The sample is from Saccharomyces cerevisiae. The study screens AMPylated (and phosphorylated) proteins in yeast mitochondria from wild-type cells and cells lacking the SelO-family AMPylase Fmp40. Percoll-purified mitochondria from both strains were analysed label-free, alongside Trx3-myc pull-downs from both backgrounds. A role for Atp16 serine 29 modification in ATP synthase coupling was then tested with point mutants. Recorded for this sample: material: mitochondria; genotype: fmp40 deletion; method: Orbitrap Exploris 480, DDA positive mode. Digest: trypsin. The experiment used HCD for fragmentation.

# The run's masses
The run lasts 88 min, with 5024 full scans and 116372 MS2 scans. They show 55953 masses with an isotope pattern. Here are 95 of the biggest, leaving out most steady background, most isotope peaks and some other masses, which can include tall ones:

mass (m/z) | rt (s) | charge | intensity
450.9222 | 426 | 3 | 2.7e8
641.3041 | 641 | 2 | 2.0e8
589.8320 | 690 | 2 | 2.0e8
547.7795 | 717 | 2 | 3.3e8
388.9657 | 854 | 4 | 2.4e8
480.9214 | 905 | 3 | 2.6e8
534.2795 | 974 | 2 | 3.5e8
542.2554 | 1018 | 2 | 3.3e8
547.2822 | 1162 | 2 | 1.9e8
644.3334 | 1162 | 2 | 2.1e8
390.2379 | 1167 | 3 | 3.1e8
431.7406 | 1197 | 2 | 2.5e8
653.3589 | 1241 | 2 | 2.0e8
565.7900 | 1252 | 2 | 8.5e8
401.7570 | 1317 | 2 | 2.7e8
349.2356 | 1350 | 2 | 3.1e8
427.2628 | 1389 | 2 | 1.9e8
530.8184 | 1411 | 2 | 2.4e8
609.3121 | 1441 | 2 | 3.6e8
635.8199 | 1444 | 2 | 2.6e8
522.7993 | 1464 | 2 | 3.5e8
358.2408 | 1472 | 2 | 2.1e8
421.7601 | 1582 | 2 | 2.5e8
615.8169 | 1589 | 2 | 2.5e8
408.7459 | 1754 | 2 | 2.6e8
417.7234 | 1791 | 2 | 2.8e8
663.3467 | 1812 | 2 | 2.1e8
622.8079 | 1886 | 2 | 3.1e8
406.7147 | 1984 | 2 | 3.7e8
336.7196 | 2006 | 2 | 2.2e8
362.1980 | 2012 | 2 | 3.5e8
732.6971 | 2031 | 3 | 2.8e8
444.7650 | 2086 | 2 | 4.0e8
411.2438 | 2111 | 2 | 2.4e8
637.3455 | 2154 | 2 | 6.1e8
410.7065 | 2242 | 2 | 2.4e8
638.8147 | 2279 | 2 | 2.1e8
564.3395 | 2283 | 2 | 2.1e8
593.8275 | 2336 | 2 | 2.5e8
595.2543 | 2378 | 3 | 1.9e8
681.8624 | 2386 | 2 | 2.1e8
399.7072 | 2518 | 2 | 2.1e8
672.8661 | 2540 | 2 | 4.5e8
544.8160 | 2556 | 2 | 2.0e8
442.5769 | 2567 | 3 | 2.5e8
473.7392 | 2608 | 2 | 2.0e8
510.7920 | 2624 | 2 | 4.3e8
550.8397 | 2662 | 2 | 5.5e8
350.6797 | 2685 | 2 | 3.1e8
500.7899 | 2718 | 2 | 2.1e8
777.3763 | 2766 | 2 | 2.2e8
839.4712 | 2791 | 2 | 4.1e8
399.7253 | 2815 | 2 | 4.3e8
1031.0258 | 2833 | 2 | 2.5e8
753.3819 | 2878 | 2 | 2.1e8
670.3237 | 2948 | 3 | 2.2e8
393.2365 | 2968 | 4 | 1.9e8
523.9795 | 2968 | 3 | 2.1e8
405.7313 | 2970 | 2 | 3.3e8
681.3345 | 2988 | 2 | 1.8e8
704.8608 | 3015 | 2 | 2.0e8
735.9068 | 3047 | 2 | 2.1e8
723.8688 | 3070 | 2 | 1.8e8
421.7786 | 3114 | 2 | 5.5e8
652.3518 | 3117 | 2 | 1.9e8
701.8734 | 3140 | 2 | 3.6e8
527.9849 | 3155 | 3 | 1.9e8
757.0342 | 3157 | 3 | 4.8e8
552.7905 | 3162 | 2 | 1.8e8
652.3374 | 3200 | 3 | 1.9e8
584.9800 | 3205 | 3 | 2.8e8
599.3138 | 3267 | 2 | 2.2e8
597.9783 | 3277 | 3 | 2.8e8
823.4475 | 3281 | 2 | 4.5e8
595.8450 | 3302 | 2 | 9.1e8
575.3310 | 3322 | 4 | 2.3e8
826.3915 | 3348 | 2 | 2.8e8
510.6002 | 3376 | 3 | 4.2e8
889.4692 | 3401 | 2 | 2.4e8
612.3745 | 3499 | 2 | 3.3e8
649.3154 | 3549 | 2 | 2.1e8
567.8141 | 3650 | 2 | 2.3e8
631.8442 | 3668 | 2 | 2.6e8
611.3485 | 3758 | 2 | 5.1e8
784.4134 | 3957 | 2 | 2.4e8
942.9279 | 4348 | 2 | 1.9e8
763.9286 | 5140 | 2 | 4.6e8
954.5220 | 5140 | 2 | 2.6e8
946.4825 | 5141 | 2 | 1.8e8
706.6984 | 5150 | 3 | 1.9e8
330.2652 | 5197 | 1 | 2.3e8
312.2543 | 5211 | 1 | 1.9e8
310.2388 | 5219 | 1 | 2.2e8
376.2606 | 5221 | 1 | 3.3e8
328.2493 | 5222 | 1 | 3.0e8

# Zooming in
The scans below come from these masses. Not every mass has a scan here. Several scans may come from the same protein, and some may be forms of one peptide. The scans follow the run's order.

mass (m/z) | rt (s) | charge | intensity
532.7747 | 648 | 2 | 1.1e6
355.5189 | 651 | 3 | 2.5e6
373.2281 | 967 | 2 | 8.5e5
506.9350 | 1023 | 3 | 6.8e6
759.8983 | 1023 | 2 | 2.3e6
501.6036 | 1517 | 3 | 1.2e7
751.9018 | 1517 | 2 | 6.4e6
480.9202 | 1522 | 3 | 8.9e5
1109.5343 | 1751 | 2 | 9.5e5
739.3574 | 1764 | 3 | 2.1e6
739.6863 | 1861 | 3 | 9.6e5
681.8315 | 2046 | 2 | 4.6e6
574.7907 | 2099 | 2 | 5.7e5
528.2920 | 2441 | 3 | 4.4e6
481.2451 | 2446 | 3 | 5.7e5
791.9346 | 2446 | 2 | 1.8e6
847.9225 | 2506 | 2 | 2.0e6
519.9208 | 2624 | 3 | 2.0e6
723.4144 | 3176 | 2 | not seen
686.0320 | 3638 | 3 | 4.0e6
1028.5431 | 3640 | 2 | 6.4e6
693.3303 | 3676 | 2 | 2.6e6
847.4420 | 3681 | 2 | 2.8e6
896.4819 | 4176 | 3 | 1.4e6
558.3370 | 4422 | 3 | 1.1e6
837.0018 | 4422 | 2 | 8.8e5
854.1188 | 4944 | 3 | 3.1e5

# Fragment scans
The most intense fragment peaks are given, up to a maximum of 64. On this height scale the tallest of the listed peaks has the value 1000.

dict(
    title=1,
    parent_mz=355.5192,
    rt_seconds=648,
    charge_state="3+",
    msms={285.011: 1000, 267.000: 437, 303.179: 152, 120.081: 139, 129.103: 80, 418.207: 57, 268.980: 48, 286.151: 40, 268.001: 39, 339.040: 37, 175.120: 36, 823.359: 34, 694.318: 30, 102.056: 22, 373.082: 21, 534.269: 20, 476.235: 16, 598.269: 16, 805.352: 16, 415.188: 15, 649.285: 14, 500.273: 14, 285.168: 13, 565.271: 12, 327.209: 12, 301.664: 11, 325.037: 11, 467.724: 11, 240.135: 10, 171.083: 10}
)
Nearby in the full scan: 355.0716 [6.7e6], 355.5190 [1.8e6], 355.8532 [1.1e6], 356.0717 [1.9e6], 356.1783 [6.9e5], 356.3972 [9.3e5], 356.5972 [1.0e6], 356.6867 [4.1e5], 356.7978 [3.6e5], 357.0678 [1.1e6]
First choice: LKEEFDQR
P(correct): 99%
Fragment matches:
| m/z | ion |
|---|---|
| 102.056 | immonium E |
| 120.081 | immonium F |
| 175.120 | y1 |
| 285.168 | y2-18 |
| 286.151 | y2-17 |
| 303.179 | y2 |
| 418.207 | y3 |
| 467.724 | y7-17^2 |
| 476.235 | y7^2 |
| 500.273 | b4 |
| 565.271 | y4 |
| 694.318 | y5 |
| 805.352 | y6-18 |
| 823.359 | y6 |

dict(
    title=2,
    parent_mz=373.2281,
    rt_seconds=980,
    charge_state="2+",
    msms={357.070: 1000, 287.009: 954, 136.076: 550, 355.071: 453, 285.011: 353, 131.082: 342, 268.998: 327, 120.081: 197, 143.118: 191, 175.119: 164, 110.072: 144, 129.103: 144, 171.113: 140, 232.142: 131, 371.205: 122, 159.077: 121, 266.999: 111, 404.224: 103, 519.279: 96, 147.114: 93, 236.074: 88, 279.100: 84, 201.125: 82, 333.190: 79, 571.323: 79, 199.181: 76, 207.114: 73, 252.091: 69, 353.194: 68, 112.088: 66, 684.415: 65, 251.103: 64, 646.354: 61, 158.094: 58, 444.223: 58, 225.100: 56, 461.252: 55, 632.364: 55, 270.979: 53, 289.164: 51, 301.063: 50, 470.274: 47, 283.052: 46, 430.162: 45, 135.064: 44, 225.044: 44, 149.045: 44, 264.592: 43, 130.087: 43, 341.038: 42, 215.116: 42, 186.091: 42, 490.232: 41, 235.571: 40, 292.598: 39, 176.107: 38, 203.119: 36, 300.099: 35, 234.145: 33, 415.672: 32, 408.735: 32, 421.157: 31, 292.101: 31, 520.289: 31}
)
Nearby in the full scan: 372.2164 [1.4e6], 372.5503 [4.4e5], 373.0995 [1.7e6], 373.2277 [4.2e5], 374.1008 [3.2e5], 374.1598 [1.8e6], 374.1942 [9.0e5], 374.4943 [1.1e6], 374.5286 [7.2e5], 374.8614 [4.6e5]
First choice: no reliable match

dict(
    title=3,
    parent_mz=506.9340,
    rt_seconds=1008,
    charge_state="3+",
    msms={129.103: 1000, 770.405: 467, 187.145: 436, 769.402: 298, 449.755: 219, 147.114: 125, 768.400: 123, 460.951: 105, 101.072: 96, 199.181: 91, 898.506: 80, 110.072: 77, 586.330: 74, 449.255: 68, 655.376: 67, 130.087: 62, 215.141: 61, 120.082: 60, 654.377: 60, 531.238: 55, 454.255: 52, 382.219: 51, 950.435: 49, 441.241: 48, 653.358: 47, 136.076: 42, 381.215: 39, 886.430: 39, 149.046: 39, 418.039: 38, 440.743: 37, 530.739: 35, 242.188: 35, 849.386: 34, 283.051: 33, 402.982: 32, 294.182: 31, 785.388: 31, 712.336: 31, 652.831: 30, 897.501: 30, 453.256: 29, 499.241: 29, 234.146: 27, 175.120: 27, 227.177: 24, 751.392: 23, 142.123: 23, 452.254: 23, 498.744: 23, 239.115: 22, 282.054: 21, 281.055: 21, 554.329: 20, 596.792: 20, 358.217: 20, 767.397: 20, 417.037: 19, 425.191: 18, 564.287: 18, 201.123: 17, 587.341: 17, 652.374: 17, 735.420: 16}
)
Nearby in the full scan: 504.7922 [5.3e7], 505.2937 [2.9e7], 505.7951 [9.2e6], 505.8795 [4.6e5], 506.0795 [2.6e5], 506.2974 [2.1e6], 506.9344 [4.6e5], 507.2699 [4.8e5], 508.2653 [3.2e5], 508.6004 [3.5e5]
First choice: TILIQTHEM(ox)TTSK
P(correct): 90%
Fragment matches:
| m/z | ion |
|---|---|
| 101.072 | immonium Q |
| 110.072 | immonium H |
| 129.103 | y1-18 |
| 130.087 | y1-17 |
| 147.114 | y1 |
| 187.145 | a2 |
| 215.141 | b2 |
| 234.146 | y2 |
| 425.191 | y7^2 |
| 530.739 | y9-18^2 |
| 531.238 | y9-17^2 |
| 652.831 | y11^2 |
| 712.336 | y6 |
| 785.388 | y7-64 |
| 849.386 | y7 |
| 886.430 | y8-64 |
| 950.435 | y8 |

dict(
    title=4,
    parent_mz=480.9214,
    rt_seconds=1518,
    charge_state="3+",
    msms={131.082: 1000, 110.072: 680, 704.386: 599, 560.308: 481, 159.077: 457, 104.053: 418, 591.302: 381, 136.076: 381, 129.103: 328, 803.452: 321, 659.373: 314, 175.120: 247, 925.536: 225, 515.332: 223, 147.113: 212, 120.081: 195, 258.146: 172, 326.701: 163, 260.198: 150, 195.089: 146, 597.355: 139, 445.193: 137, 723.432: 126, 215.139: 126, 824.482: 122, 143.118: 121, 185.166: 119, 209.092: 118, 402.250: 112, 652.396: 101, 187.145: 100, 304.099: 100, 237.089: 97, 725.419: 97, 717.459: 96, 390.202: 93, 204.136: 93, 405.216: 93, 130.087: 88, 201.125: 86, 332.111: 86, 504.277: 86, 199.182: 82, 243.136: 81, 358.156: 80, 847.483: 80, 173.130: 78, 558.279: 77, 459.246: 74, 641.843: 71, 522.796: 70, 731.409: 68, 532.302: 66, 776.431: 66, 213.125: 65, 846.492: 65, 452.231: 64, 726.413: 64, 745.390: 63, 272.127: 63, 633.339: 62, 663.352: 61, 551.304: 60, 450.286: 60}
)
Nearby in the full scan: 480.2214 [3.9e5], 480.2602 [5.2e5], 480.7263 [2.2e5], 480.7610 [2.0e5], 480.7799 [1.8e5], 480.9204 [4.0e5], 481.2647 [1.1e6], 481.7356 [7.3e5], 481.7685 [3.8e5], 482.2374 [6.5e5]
First choice: SAYGHTVQFFKR
P(correct): 99%
Fragment matches:
| m/z | ion |
|---|---|
| 110.072 | immonium H |
| 120.081 | immonium F |
| 131.082 | a2 |
| 136.076 | immonium Y |
| 159.077 | b2 |
| 175.120 | y1 |
| 358.156 | int YGH |
| 450.286 | y3 |
| 522.796 | y8-18^2 |
| 551.304 | y9-18^2 |
| 560.308 | y9^2 |
| 597.355 | y4 |
| 633.339 | y10-17^2 |
| 641.843 | y10^2 |
| 725.419 | y5 |
| 824.482 | y6 |
| 925.536 | y7 |
Likely interfering peptide: SAVLSDEIK (2+), giving y1 147.113, b3 258.146, y2 260.198, y5 591.302, y6 704.386, y7 803.452

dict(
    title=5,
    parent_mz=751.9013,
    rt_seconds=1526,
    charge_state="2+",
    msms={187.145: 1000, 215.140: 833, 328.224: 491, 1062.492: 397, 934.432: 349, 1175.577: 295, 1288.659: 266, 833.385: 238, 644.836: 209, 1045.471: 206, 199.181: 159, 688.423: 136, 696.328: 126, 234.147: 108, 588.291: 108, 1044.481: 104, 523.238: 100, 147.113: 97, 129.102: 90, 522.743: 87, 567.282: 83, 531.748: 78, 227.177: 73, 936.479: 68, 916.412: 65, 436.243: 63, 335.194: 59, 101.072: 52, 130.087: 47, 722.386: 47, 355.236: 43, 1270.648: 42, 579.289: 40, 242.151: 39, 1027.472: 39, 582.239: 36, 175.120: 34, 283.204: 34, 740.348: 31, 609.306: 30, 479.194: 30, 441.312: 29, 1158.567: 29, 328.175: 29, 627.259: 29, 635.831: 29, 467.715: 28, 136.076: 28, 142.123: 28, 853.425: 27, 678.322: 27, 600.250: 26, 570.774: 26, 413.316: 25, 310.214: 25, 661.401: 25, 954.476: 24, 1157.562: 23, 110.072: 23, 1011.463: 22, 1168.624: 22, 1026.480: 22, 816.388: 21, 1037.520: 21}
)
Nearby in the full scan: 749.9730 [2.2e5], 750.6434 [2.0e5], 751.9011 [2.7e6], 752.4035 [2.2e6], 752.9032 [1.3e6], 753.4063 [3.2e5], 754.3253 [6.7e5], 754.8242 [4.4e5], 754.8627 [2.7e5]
Against scan 3, this peptide measures about 15.99 Da lighter. Shared peaks include scan 3's b2, y1 and y2. Moved by the same mass, divided by the ion's charge: scan 3's y6 to 696.328, y7 to 833.385, y8 to 934.432, y11^2 to 644.836.
First choice: TILIQTHEMTTSK
P(correct): 99%
Fragment matches:
| m/z | ion |
|---|---|
| 101.072 | immonium Q |
| 110.072 | immonium H |
| 129.102 | y1-18 |
| 130.087 | y1-17 |
| 147.113 | y1 |
| 187.145 | a2 |
| 199.181 | int IL-28 |
| 215.140 | b2 |
| 227.177 | int IL |
| 234.147 | y2 |
| 242.151 | int IQ |
| 310.214 | b3-18 |
| 328.224 | b3 |
| 335.194 | y3 |
| 355.236 | int LIQ |
| 413.316 | a4 |
| 436.243 | y4 |
| 441.312 | b4 |
| 467.715 | y8^2 |
| 522.743 | y9-18^2 |
| 523.238 | y9-17^2 |
| 531.748 | y9^2 |
| 567.282 | y5 |
| 579.289 | y10-18^2 |
| 588.291 | y10^2 |
| 635.831 | y11-18^2 |
| 644.836 | y11^2 |
| 678.322 | y6-18 |
| 696.328 | y6 |
| 833.385 | y7 |
| 916.412 | y8-18 |
| 934.432 | y8 |
| 1044.481 | y9-18 |
| 1045.471 | y9-17 |
| 1062.492 | y9 |
| 1157.562 | y10-18 |
| 1158.567 | y10-18 13C |
| 1175.577 | y10 |
| 1270.648 | y11-18 |
| 1288.659 | y11 |

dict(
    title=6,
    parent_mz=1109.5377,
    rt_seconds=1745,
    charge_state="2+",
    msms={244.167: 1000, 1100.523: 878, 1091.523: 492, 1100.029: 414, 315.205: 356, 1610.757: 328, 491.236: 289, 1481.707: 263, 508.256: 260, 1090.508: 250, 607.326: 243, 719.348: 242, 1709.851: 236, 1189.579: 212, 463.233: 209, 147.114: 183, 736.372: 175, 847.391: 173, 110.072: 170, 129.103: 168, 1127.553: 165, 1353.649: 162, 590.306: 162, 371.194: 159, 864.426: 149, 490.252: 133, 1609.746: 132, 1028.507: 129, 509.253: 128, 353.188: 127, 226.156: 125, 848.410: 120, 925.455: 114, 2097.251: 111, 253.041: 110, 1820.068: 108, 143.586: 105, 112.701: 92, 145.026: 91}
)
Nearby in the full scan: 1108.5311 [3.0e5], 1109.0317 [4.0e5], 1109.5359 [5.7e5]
First choice: QELHVEGAYVGDSSNDTVAPK with an M+2 precursor
P(correct): 99%
Fragment matches:
| m/z | ion |
|---|---|
| 110.072 | immonium H |
| 129.103 | y1-18 |
| 147.114 | y1 |
| 226.156 | y2-18 |
| 244.167 | y2 |
| 315.205 | y3 |
| 353.188 | b3-18 |
| 371.194 | b3 |
| 508.256 | b4 |
| 607.326 | b5 |
| 719.348 | b6-17 |
| 736.372 | b6 |
| 864.426 | b8 |
| 1090.508 | y11 |
| 1100.029 | p-17^2 |
| 1100.523 | p-17^2 13C |
| 1189.579 | y12 |
| 1609.746 | y16 |
| 1610.757 | y16 13C |

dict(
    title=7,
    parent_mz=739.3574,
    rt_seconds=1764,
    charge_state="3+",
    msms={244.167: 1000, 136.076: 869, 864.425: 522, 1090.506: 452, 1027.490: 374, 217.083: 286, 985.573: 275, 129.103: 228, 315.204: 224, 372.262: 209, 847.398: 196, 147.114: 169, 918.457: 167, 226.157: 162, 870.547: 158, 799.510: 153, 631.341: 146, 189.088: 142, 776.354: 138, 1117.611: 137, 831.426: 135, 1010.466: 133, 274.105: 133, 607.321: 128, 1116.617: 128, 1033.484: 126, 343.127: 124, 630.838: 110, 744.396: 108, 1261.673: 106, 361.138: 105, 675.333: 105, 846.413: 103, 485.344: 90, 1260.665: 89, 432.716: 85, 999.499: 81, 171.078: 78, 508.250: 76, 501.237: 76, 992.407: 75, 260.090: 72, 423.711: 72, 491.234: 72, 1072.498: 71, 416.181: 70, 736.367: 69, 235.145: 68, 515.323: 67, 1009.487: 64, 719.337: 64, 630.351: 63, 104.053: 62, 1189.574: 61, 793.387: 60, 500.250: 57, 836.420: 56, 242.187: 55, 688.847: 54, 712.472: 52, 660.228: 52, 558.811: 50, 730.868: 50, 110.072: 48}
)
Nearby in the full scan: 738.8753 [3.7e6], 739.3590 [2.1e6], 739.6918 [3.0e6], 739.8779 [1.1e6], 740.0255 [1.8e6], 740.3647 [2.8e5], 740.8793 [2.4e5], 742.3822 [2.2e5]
First choice: QELHVEGAYVGDSSNDTVAPK
P(correct): 99%
Fragment matches:
| m/z | ion |
|---|---|
| 110.072 | immonium H |
| 129.103 | y1-18 |
| 136.076 | immonium Y |
| 147.114 | y1 |
| 189.088 | int DT-28 |
| 217.083 | int DT |
| 226.157 | y2-18 |
| 244.167 | y2 |
| 260.090 | int GDS |
| 315.204 | y3 |
| 423.711 | b8-18^2 |
| 432.716 | b8^2 |
| 508.250 | b4 |
| 515.323 | y5 |
| 607.321 | b5 |
| 630.351 | y6 |
| 719.337 | b6-17 |
| 736.367 | b6 |
| 744.396 | y7 |
| 776.354 | b7-17 |
| 793.387 | b7 |
| 831.426 | y8 |
| 846.413 | b8-18 |
| 847.398 | b8-17 |
| 864.425 | b8 |
| 918.457 | y9 |
| 999.499 | a9 |
| 1009.487 | b9-18 |
| 1010.466 | b9-17 |
| 1027.490 | b9 |
| 1033.484 | y10 |
| 1072.498 | y11-18 |
| 1090.506 | y11 |
| 1189.574 | y12 |

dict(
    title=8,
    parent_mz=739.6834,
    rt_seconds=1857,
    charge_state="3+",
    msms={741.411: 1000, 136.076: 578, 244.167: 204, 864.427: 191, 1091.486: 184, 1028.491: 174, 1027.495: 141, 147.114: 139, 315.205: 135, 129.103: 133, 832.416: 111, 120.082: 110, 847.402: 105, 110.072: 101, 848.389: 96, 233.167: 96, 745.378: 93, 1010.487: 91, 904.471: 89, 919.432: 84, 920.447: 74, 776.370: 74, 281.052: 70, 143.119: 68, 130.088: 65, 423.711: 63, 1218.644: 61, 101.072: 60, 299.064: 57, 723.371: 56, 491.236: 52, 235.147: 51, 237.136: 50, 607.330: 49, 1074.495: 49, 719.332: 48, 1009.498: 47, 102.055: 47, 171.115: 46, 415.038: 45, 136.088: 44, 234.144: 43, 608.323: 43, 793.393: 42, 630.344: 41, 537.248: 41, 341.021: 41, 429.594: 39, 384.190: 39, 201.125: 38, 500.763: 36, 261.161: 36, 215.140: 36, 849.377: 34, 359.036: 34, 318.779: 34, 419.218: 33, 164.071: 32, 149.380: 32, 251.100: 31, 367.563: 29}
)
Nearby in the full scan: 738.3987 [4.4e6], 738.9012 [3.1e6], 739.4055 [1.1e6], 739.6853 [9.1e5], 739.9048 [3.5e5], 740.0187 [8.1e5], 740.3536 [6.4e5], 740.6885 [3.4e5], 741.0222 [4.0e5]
Compared with scan 7, this peptide measures about 0.98 Da heavier. Recurring here: scan 7's b5, b7, b8, b9, y1, y2, y3 and y6. Shifted by that mass: scan 7's y7 to 745.378, y8 to 832.416, y9 to 919.432, y11 to 1091.486.
First choice: QELHVEGAYVGDSSN(deam)DTVAPK
P(correct): 98%
Fragment matches:
| m/z | ion |
|---|---|
| 101.072 | a1 |
| 102.055 | immonium E |
| 110.072 | immonium H |
| 129.103 | y1-18 |
| 130.088 | y1-17 |
| 136.076 | immonium Y |
| 143.119 | int VA-28 |
| 147.114 | y1 |
| 171.115 | int VA |
| 201.125 | int TV |
| 237.136 | int HV |
| 244.167 | y2 |
| 315.205 | y3 |
| 423.711 | b8-18^2 |
| 491.236 | b4-17 |
| 537.248 | y11-18^2 |
| 607.330 | b5 |
| 630.344 | y6 |
| 719.332 | b6-17 |
| 745.378 | y7 |
| 776.370 | b7-17 |
| 793.393 | b7 |
| 832.416 | y8 |
| 847.402 | b8-17 |
| 864.427 | b8 |
| 919.432 | y9 |
| 1009.498 | b9-18 |
| 1027.495 | b9 |
| 1028.491 | b9 13C |
| 1091.486 | y11 |

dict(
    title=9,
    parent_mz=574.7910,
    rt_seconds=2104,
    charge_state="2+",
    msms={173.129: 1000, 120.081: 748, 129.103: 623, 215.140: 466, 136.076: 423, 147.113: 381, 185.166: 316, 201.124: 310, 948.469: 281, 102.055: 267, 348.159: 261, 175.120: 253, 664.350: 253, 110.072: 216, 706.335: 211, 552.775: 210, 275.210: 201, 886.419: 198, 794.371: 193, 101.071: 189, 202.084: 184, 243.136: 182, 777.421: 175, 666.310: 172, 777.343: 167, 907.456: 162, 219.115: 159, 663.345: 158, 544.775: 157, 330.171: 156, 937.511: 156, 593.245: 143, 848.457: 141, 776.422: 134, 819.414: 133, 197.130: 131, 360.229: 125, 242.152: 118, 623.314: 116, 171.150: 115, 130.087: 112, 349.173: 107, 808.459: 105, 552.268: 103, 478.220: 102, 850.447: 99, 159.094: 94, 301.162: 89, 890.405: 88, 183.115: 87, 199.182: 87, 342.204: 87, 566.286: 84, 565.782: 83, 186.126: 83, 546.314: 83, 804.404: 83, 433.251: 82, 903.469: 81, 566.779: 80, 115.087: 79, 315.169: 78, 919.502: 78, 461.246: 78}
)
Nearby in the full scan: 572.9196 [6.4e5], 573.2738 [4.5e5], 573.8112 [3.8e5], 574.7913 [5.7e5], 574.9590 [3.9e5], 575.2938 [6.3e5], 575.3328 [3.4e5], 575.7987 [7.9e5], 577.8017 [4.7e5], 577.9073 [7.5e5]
First choice: SIELIDESDK
P(correct): 99%
Fragment matches:
| m/z | ion |
|---|---|
| 102.055 | immonium E |
| 129.103 | y1-18 |
| 130.087 | y1-17 |
| 147.113 | y1 |
| 173.129 | a2 |
| 183.115 | b2-18 |
| 201.124 | b2 |
| 330.171 | b3 |
| 342.204 | int LID |
| 349.173 | y3 |
| 478.220 | y4 |
| 565.782 | p-18^2 |
| 566.286 | p-17^2 |
| 593.245 | y5 |
| 706.335 | y6 |
| 819.414 | y7 |
| 948.469 | y8 |

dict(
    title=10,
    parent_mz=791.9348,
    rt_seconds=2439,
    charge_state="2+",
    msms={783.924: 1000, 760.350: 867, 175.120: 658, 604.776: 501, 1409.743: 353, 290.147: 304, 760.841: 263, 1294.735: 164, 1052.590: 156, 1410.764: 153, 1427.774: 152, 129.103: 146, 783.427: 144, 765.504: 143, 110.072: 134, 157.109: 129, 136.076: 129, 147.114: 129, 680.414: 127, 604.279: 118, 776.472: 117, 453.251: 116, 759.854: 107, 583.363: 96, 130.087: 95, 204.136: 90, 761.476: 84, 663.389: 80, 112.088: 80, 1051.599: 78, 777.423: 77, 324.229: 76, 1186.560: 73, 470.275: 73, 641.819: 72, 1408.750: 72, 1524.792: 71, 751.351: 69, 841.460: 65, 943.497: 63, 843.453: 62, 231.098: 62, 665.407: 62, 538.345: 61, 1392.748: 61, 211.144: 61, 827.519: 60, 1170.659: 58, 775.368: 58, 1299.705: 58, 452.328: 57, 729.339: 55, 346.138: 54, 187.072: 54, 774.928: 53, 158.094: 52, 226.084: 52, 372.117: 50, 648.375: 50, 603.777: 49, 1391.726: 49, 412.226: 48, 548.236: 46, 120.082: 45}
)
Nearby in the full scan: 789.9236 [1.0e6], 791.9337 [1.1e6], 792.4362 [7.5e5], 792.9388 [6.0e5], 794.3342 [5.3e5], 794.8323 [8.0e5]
First choice: RQELLNSPLIEDR
P(correct): 90%
Fragment matches:
| m/z | ion |
|---|---|
| 112.088 | immonium R-17 |
| 157.109 | y1-18 |
| 158.094 | y1-17 |
| 175.120 | y1 |
| 290.147 | y2 |
| 324.229 | int PLI |
| 412.226 | b7-18^2 |
| 783.427 | p-17^2 |
| 841.460 | b7 |
| 943.497 | y8 |
| 1051.599 | b9 |
| 1391.726 | b12-17 |
| 1408.750 | b12 |
| 1409.743 | y12-17 |

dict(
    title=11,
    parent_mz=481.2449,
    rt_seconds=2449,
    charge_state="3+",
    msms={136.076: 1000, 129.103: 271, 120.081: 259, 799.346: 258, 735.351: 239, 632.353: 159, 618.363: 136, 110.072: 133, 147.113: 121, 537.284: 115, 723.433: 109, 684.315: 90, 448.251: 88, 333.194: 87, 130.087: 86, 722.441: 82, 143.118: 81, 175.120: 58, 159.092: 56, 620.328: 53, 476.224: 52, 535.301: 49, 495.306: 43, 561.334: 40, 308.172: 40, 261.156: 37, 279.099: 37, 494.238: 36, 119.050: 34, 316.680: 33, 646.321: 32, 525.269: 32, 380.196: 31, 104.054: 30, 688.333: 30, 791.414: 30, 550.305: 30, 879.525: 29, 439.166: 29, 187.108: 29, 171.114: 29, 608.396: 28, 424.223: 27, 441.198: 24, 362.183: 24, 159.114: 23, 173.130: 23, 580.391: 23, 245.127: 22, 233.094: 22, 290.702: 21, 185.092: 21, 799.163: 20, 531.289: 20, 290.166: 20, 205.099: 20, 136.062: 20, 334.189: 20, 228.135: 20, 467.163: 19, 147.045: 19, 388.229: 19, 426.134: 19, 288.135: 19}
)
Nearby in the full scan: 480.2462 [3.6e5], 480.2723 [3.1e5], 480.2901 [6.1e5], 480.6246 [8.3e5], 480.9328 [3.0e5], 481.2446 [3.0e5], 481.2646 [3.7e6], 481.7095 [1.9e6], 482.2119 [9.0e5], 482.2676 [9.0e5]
First choice: ELHNIFYTYNK
P(correct): 99%
Fragment matches:
| m/z | ion |
|---|---|
| 110.072 | immonium H |
| 120.081 | immonium F |
| 129.103 | y1-18 |
| 130.087 | y1-17 |
| 136.076 | immonium Y |
| 147.113 | y1 |
| 261.156 | y2 |
| 362.183 | b3-18 |
| 380.196 | b3 |
| 424.223 | y3 |
| 476.224 | b4-18 |
| 494.238 | b4 |
| 525.269 | y4 |
| 688.333 | y5 |

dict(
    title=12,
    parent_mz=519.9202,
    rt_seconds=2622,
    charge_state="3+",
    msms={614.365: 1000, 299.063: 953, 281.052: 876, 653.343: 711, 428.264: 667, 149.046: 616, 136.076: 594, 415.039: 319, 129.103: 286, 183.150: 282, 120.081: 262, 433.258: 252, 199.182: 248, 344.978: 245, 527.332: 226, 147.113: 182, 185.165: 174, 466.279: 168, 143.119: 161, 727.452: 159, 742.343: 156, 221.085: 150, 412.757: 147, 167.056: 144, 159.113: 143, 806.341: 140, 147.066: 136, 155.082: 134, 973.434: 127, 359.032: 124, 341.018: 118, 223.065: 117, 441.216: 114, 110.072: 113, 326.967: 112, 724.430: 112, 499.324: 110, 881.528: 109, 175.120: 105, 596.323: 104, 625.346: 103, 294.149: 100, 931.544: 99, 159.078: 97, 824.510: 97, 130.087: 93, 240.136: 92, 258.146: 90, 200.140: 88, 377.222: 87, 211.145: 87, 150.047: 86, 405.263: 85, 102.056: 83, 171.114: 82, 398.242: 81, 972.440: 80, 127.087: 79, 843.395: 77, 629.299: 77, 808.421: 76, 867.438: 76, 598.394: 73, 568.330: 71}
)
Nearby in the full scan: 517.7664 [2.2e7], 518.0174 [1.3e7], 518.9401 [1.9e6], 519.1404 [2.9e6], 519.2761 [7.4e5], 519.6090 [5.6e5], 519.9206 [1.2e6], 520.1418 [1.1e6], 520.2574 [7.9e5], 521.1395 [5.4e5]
First choice: RYIYGVDSYFM(ox)K
P(correct): 99%
Fragment matches:
| m/z | ion |
|---|---|
| 120.081 | immonium F |
| 129.103 | y1-18 |
| 130.087 | y1-17 |
| 136.076 | immonium Y |
| 147.113 | y1 |
| 294.149 | y2 |
| 377.222 | y3-64 |
| 405.263 | a3 |
| 433.258 | b3 |
| 441.216 | y3 |
| 568.330 | a4 |
| 596.323 | b4 |
| 625.346 | a5 |
| 653.343 | b5 |
| 742.343 | y6-64 |
| 806.341 | y6 |
| 867.438 | b7 |

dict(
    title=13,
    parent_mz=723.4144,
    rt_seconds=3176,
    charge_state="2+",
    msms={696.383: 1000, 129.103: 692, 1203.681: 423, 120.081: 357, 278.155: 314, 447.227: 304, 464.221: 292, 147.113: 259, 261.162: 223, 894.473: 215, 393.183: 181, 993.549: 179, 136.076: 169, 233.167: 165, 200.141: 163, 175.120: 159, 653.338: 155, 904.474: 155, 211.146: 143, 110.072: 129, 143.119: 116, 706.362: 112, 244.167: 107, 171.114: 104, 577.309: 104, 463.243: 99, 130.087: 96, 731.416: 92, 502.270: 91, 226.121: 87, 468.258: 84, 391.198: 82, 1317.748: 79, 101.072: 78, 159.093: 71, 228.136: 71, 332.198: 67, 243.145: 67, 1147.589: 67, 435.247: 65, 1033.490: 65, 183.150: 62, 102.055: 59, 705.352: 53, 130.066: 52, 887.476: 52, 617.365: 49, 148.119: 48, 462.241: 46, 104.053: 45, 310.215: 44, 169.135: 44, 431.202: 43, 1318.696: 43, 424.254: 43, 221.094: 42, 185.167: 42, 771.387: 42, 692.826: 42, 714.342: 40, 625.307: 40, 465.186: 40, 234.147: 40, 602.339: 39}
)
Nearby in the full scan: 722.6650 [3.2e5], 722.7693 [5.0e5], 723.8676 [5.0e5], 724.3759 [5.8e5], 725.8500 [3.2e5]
First choice: KNPLVYNLLTDR
P(correct): 99%
Fragment matches:
| m/z | ion |
|---|---|
| 136.076 | immonium Y |
| 175.120 | y1 |
| 226.121 | b2-17 |
| 243.145 | b2 |
| 391.198 | y3 |
| 602.339 | y10^2 |
| 617.365 | y5 |
| 731.416 | y6 |
| 894.473 | y7 |
| 993.549 | y8 |
| 1203.681 | y10 |
| 1317.748 | y11 |

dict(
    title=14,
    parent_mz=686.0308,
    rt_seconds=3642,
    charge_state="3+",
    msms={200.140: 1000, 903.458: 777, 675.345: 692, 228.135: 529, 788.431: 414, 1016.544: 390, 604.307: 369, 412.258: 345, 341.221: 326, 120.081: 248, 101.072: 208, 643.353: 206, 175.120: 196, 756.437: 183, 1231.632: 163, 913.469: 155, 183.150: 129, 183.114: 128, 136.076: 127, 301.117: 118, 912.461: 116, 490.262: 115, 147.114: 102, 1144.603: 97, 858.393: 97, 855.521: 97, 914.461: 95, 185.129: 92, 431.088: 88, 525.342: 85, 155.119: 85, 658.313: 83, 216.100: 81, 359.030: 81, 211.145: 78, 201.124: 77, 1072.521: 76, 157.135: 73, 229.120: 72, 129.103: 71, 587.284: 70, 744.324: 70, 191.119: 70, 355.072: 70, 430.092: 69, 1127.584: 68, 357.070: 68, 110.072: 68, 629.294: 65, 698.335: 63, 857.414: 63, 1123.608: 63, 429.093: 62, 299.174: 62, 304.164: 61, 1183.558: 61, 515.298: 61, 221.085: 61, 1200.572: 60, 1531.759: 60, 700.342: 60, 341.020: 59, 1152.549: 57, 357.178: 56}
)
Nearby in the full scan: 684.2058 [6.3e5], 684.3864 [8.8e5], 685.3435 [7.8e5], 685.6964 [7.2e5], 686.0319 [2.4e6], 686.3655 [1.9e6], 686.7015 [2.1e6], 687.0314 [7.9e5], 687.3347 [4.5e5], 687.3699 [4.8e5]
First choice: NILAIN(deam)GQSQLDIANSVER
P(correct): 95%
Fragment matches:
| m/z | ion |
|---|---|
| 101.072 | immonium Q |
| 157.135 | int LA-28 |
| 175.120 | y1 |
| 185.129 | int LA |
| 200.140 | a2 |
| 201.124 | int IN(deam)-28 |
| 216.100 | int QS |
| 228.135 | b2 |
| 229.120 | int IN(deam) |
| 299.174 | int IAN |
| 301.117 | int N(deam)GQ |
| 304.164 | y2 |
| 341.221 | b3 |
| 357.178 | int QLD |
| 412.258 | b4 |
| 490.262 | y4 |
| 525.342 | b5 |
| 587.284 | y5-17 |
| 604.307 | y5 |
| 658.313 | y6-17 |
| 675.345 | y6 |
| 700.342 | y13-17^2 |
| 788.431 | y7 |
| 903.458 | y8 |
| 1016.544 | y9 |
| 1127.584 | y10-17 |
| 1144.603 | y10 |
| 1231.632 | y11 |

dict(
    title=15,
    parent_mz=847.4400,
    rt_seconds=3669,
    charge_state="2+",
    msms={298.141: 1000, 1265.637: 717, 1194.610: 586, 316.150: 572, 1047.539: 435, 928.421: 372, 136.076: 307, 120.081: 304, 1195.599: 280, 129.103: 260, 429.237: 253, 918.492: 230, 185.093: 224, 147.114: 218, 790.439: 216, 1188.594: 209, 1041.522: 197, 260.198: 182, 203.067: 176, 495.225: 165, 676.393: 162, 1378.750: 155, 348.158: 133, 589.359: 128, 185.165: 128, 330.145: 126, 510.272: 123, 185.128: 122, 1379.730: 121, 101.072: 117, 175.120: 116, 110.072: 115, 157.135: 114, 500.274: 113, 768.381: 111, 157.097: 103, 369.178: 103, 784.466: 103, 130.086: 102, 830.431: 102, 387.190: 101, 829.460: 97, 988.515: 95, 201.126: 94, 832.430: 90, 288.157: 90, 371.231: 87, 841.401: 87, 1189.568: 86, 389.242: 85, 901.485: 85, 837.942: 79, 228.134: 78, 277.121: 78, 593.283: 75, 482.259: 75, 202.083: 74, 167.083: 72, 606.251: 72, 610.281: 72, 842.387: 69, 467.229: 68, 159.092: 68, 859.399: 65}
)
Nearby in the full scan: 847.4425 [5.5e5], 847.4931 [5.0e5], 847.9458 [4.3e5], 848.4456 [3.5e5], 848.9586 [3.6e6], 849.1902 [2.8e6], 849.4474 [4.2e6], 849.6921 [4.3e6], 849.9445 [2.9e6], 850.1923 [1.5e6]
First choice: DSIIAFEQNSSLEIK
P(correct): 99%
Fragment matches:
| m/z | ion |
|---|---|
| 101.072 | immonium Q |
| 120.081 | immonium F |
| 129.103 | y1-18 |
| 130.086 | y1-17 |
| 147.114 | y1 |
| 157.135 | int IA-28 |
| 185.128 | int IA |
| 201.126 | int SI |
| 202.083 | int NS |
| 203.067 | b2 |
| 260.198 | y2 |
| 277.121 | int FE |
| 288.157 | a3 |
| 298.141 | b3-18 |
| 316.150 | b3 |
| 330.145 | int QNS |
| 348.158 | int AFE |
| 371.231 | y3-18 |
| 389.242 | y3 |
| 429.237 | b4 |
| 482.259 | b5-18 |
| 500.274 | b5 |
| 589.359 | y5 |
| 676.393 | y6 |
| 790.439 | y7 |
| 918.492 | y8 |
| 1047.539 | y9 |
| 1194.610 | y10 |
| 1265.637 | y11 |

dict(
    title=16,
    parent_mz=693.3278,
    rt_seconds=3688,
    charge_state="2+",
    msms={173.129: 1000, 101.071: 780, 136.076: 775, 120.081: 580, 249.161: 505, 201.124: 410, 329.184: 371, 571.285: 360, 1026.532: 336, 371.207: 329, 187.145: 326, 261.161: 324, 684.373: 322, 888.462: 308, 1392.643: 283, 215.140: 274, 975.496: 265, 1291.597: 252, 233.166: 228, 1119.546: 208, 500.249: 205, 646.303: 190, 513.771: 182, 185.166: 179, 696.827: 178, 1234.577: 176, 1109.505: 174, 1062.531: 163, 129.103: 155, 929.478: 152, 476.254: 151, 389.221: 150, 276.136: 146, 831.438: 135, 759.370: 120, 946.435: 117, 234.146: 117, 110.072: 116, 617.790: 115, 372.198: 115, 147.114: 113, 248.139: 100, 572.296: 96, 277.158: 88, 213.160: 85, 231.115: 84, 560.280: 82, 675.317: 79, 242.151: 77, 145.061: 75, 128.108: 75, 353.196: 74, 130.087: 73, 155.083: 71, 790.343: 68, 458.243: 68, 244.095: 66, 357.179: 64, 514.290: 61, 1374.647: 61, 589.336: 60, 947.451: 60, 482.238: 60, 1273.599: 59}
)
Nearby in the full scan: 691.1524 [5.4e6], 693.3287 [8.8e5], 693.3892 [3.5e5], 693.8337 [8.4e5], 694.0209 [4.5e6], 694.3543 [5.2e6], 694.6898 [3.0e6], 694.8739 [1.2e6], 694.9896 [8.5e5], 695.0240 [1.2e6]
First choice: YIYGVDSYFMK
P(correct): 99%
Fragment matches:
| m/z | ion |
|---|---|
| 120.081 | immonium F |
| 129.103 | y1-18 |
| 130.087 | y1-17 |
| 136.076 | immonium Y |
| 147.114 | y1 |
| 249.161 | a2 |
| 277.158 | b2 |
| 675.317 | y5 |
| 790.343 | y6 |
| 946.435 | y8 |
| 1109.505 | y9 |

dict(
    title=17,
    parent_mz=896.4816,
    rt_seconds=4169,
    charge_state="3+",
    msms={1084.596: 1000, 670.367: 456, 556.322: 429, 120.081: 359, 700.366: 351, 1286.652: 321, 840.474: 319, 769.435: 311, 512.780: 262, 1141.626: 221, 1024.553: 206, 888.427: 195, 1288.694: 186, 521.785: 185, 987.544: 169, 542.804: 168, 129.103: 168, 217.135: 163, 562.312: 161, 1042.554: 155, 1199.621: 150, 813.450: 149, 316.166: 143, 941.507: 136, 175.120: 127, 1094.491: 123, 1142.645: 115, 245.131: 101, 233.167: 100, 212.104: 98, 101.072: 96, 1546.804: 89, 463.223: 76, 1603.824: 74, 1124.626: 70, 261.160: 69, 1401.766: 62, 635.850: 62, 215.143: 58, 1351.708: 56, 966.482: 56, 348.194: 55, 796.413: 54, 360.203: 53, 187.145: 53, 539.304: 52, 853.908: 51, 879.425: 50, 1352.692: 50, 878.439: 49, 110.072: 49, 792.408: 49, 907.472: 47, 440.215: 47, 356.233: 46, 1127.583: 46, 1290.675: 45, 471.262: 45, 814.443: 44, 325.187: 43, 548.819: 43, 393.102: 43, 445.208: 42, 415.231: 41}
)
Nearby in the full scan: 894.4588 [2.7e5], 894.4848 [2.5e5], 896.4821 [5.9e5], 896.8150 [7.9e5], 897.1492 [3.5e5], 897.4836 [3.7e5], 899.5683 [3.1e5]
First choice: KQVETNLQTVFISDPFAVNPVNAR
P(correct): 99%
Fragment matches:
| m/z | ion |
|---|---|
| 101.072 | immonium Q |
| 120.081 | immonium F |
| 175.120 | y1 |
| 212.104 | int NP |
| 217.135 | int PF-28 |
| 233.167 | int FI-28 |
| 245.131 | int PF |
| 261.160 | int FI |
| 316.166 | int PFA |
| 348.194 | int TVF |
| 356.233 | b3 |
| 360.203 | y3 |
| 463.223 | int FISD |
| 471.262 | b8^2 |
| 512.780 | b9-18^2 |
| 521.785 | b9^2 |
| 539.304 | y5-17 |
| 542.804 | y10^2 |
| 556.322 | y5 |
| 562.312 | b10-18^2 |
| 635.850 | b11-18^2 |
| 670.367 | y6 |
| 700.366 | b6 |
| 769.435 | y7 |
| 796.413 | b7-17 |
| 813.450 | b7 |
| 814.443 | y15-18^2 |
| 840.474 | y8 |
| 941.507 | b8 |
| 987.544 | y9 |
| 1024.553 | b9-18 |
| 1042.554 | b9 |
| 1084.596 | y10 |
| 1141.626 | b10 |
| 1199.621 | y11 |
| 1286.652 | y12 |
| 1288.694 | b11 |
| 1401.766 | b12 |
| 1546.804 | y14 |
| 1603.824 | b14 |

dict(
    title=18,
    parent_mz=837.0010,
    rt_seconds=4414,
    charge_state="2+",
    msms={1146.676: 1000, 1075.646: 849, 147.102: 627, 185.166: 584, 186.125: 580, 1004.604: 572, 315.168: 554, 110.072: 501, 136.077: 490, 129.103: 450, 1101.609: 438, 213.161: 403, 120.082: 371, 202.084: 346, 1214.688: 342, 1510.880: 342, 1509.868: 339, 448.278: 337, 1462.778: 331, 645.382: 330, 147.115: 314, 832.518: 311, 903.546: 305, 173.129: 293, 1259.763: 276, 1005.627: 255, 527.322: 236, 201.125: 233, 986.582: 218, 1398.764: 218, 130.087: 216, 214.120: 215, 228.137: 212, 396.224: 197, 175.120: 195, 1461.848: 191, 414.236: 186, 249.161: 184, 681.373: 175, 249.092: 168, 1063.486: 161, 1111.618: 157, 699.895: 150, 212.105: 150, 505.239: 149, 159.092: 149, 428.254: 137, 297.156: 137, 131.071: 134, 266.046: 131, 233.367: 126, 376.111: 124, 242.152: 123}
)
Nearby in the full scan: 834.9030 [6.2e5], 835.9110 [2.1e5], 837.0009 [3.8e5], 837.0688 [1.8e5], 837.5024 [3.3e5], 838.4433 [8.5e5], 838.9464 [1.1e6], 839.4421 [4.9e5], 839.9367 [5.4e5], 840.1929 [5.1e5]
First choice: VLSNLAATATGLITTVK
P(correct): 99%
Fragment matches:
| m/z | ion |
|---|---|
| 129.103 | y1-18 |
| 130.087 | y1-17 |
| 147.115 | y1 |
| 185.166 | a2 |
| 213.161 | b2 |
| 297.156 | int LSN-18 |
| 315.168 | int LSN |
| 396.224 | b4-18 |
| 414.236 | b4 |
| 428.254 | int LSNL |
| 448.278 | y4 |
| 527.322 | b5 |
| 832.518 | y8 |
| 1004.604 | y10 |
| 1075.646 | y11 |
| 1146.676 | y12 |
| 1259.763 | y13 |
| 1509.868 | b16-17 |
| 1510.880 | b16-17 13C |

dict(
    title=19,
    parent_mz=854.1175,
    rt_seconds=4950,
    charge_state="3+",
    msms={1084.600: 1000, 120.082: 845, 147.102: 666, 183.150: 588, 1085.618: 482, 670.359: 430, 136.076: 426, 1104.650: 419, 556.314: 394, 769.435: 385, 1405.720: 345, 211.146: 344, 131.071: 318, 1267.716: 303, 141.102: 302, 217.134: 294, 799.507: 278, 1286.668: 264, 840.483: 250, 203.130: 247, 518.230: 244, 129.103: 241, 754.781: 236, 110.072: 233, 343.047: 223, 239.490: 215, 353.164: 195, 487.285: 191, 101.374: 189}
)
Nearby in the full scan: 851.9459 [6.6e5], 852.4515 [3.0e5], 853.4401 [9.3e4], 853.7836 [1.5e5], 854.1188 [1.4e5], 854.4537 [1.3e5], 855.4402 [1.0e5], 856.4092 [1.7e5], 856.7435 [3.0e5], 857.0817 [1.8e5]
First choice: QVETNLQTVFISDPFAVNPVNAR with an M+1 precursor
P(correct): 90%
Fragment matches:
| m/z | ion |
|---|---|
| 120.082 | immonium F |
| 556.314 | y5 |
| 670.359 | y6 |
| 769.435 | y7 |
| 840.483 | y8 |
| 1084.600 | y10 |
| 1286.668 | y12 |

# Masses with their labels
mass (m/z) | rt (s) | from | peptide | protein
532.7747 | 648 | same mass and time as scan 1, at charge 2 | LKEEFDQR | RPO41
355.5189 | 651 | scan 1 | LKEEFDQR | RPO41
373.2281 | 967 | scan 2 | unlabelled | -
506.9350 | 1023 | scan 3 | TILIQTHEM(ox)TTSK | AIM24
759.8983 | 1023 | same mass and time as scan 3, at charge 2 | TILIQTHEM(ox)TTSK | AIM24
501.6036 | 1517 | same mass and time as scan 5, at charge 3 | TILIQTHEMTTSK | AIM24
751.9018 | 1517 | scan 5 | TILIQTHEMTTSK | AIM24
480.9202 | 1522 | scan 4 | SAYGHTVQFFKR | AIM24
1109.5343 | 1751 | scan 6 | QELHVEGAYVGDSSNDTVAPK with an M+2 precursor | AIM24
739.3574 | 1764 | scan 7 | QELHVEGAYVGDSSNDTVAPK | AIM24
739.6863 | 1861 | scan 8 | QELHVEGAYVGDSSN(deam)DTVAPK | AIM24
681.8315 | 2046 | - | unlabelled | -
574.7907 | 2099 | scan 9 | SIELIDESDK | AIM24
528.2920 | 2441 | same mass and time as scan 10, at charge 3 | RQELLNSPLIEDR | RPO41
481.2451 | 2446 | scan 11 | ELHNIFYTYNK | BI4
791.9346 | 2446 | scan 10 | RQELLNSPLIEDR | RPO41
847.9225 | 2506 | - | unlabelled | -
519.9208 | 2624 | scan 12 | RYIYGVDSYFM(ox)K | AIM24
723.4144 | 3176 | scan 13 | KNPLVYNLLTDR | ARG2
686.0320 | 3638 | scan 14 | NILAIN(deam)GQSQLDIANSVER | AIM24
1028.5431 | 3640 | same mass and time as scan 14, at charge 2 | NILAIN(deam)GQSQLDIANSVER | AIM24
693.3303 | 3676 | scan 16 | YIYGVDSYFMK | AIM24
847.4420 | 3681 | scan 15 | DSIIAFEQNSSLEIK | AIM24
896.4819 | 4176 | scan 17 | KQVETNLQTVFISDPFAVNPVNAR | RPO41
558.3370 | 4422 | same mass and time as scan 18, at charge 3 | VLSNLAATATGLITTVK | ARG2
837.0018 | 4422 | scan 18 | VLSNLAATATGLITTVK | ARG2
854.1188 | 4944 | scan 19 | QVETNLQTVFISDPFAVNPVNAR with an M+1 precursor | RPO41

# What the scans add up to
- Scans 1, 10, 17 and 19: 4 peptides of DNA-directed RNA polymerase, mitochondrial (RPO41, P13433). These scans cover residues 1128-1151, 1221-1228 and 1275-1287 of its 1351 residues.
- Scans 3, 4, 5, 6, 7, 8, 9, 12, 14, 15 and 16: 8 peptides of Altered inheritance of mitochondria protein 24, mitochondrial (AIM24, P47127). These scans cover residues 156-170, 212-221, 228-267, 276-287, 299-310 and 316-328 of its 394 residues.
- Scans 13 and 18: 2 peptides of Amino-acid acetyltransferase, mitochondrial (ARG2, P40360). These scans cover residues 272-288 and 297-308 of its 574 residues.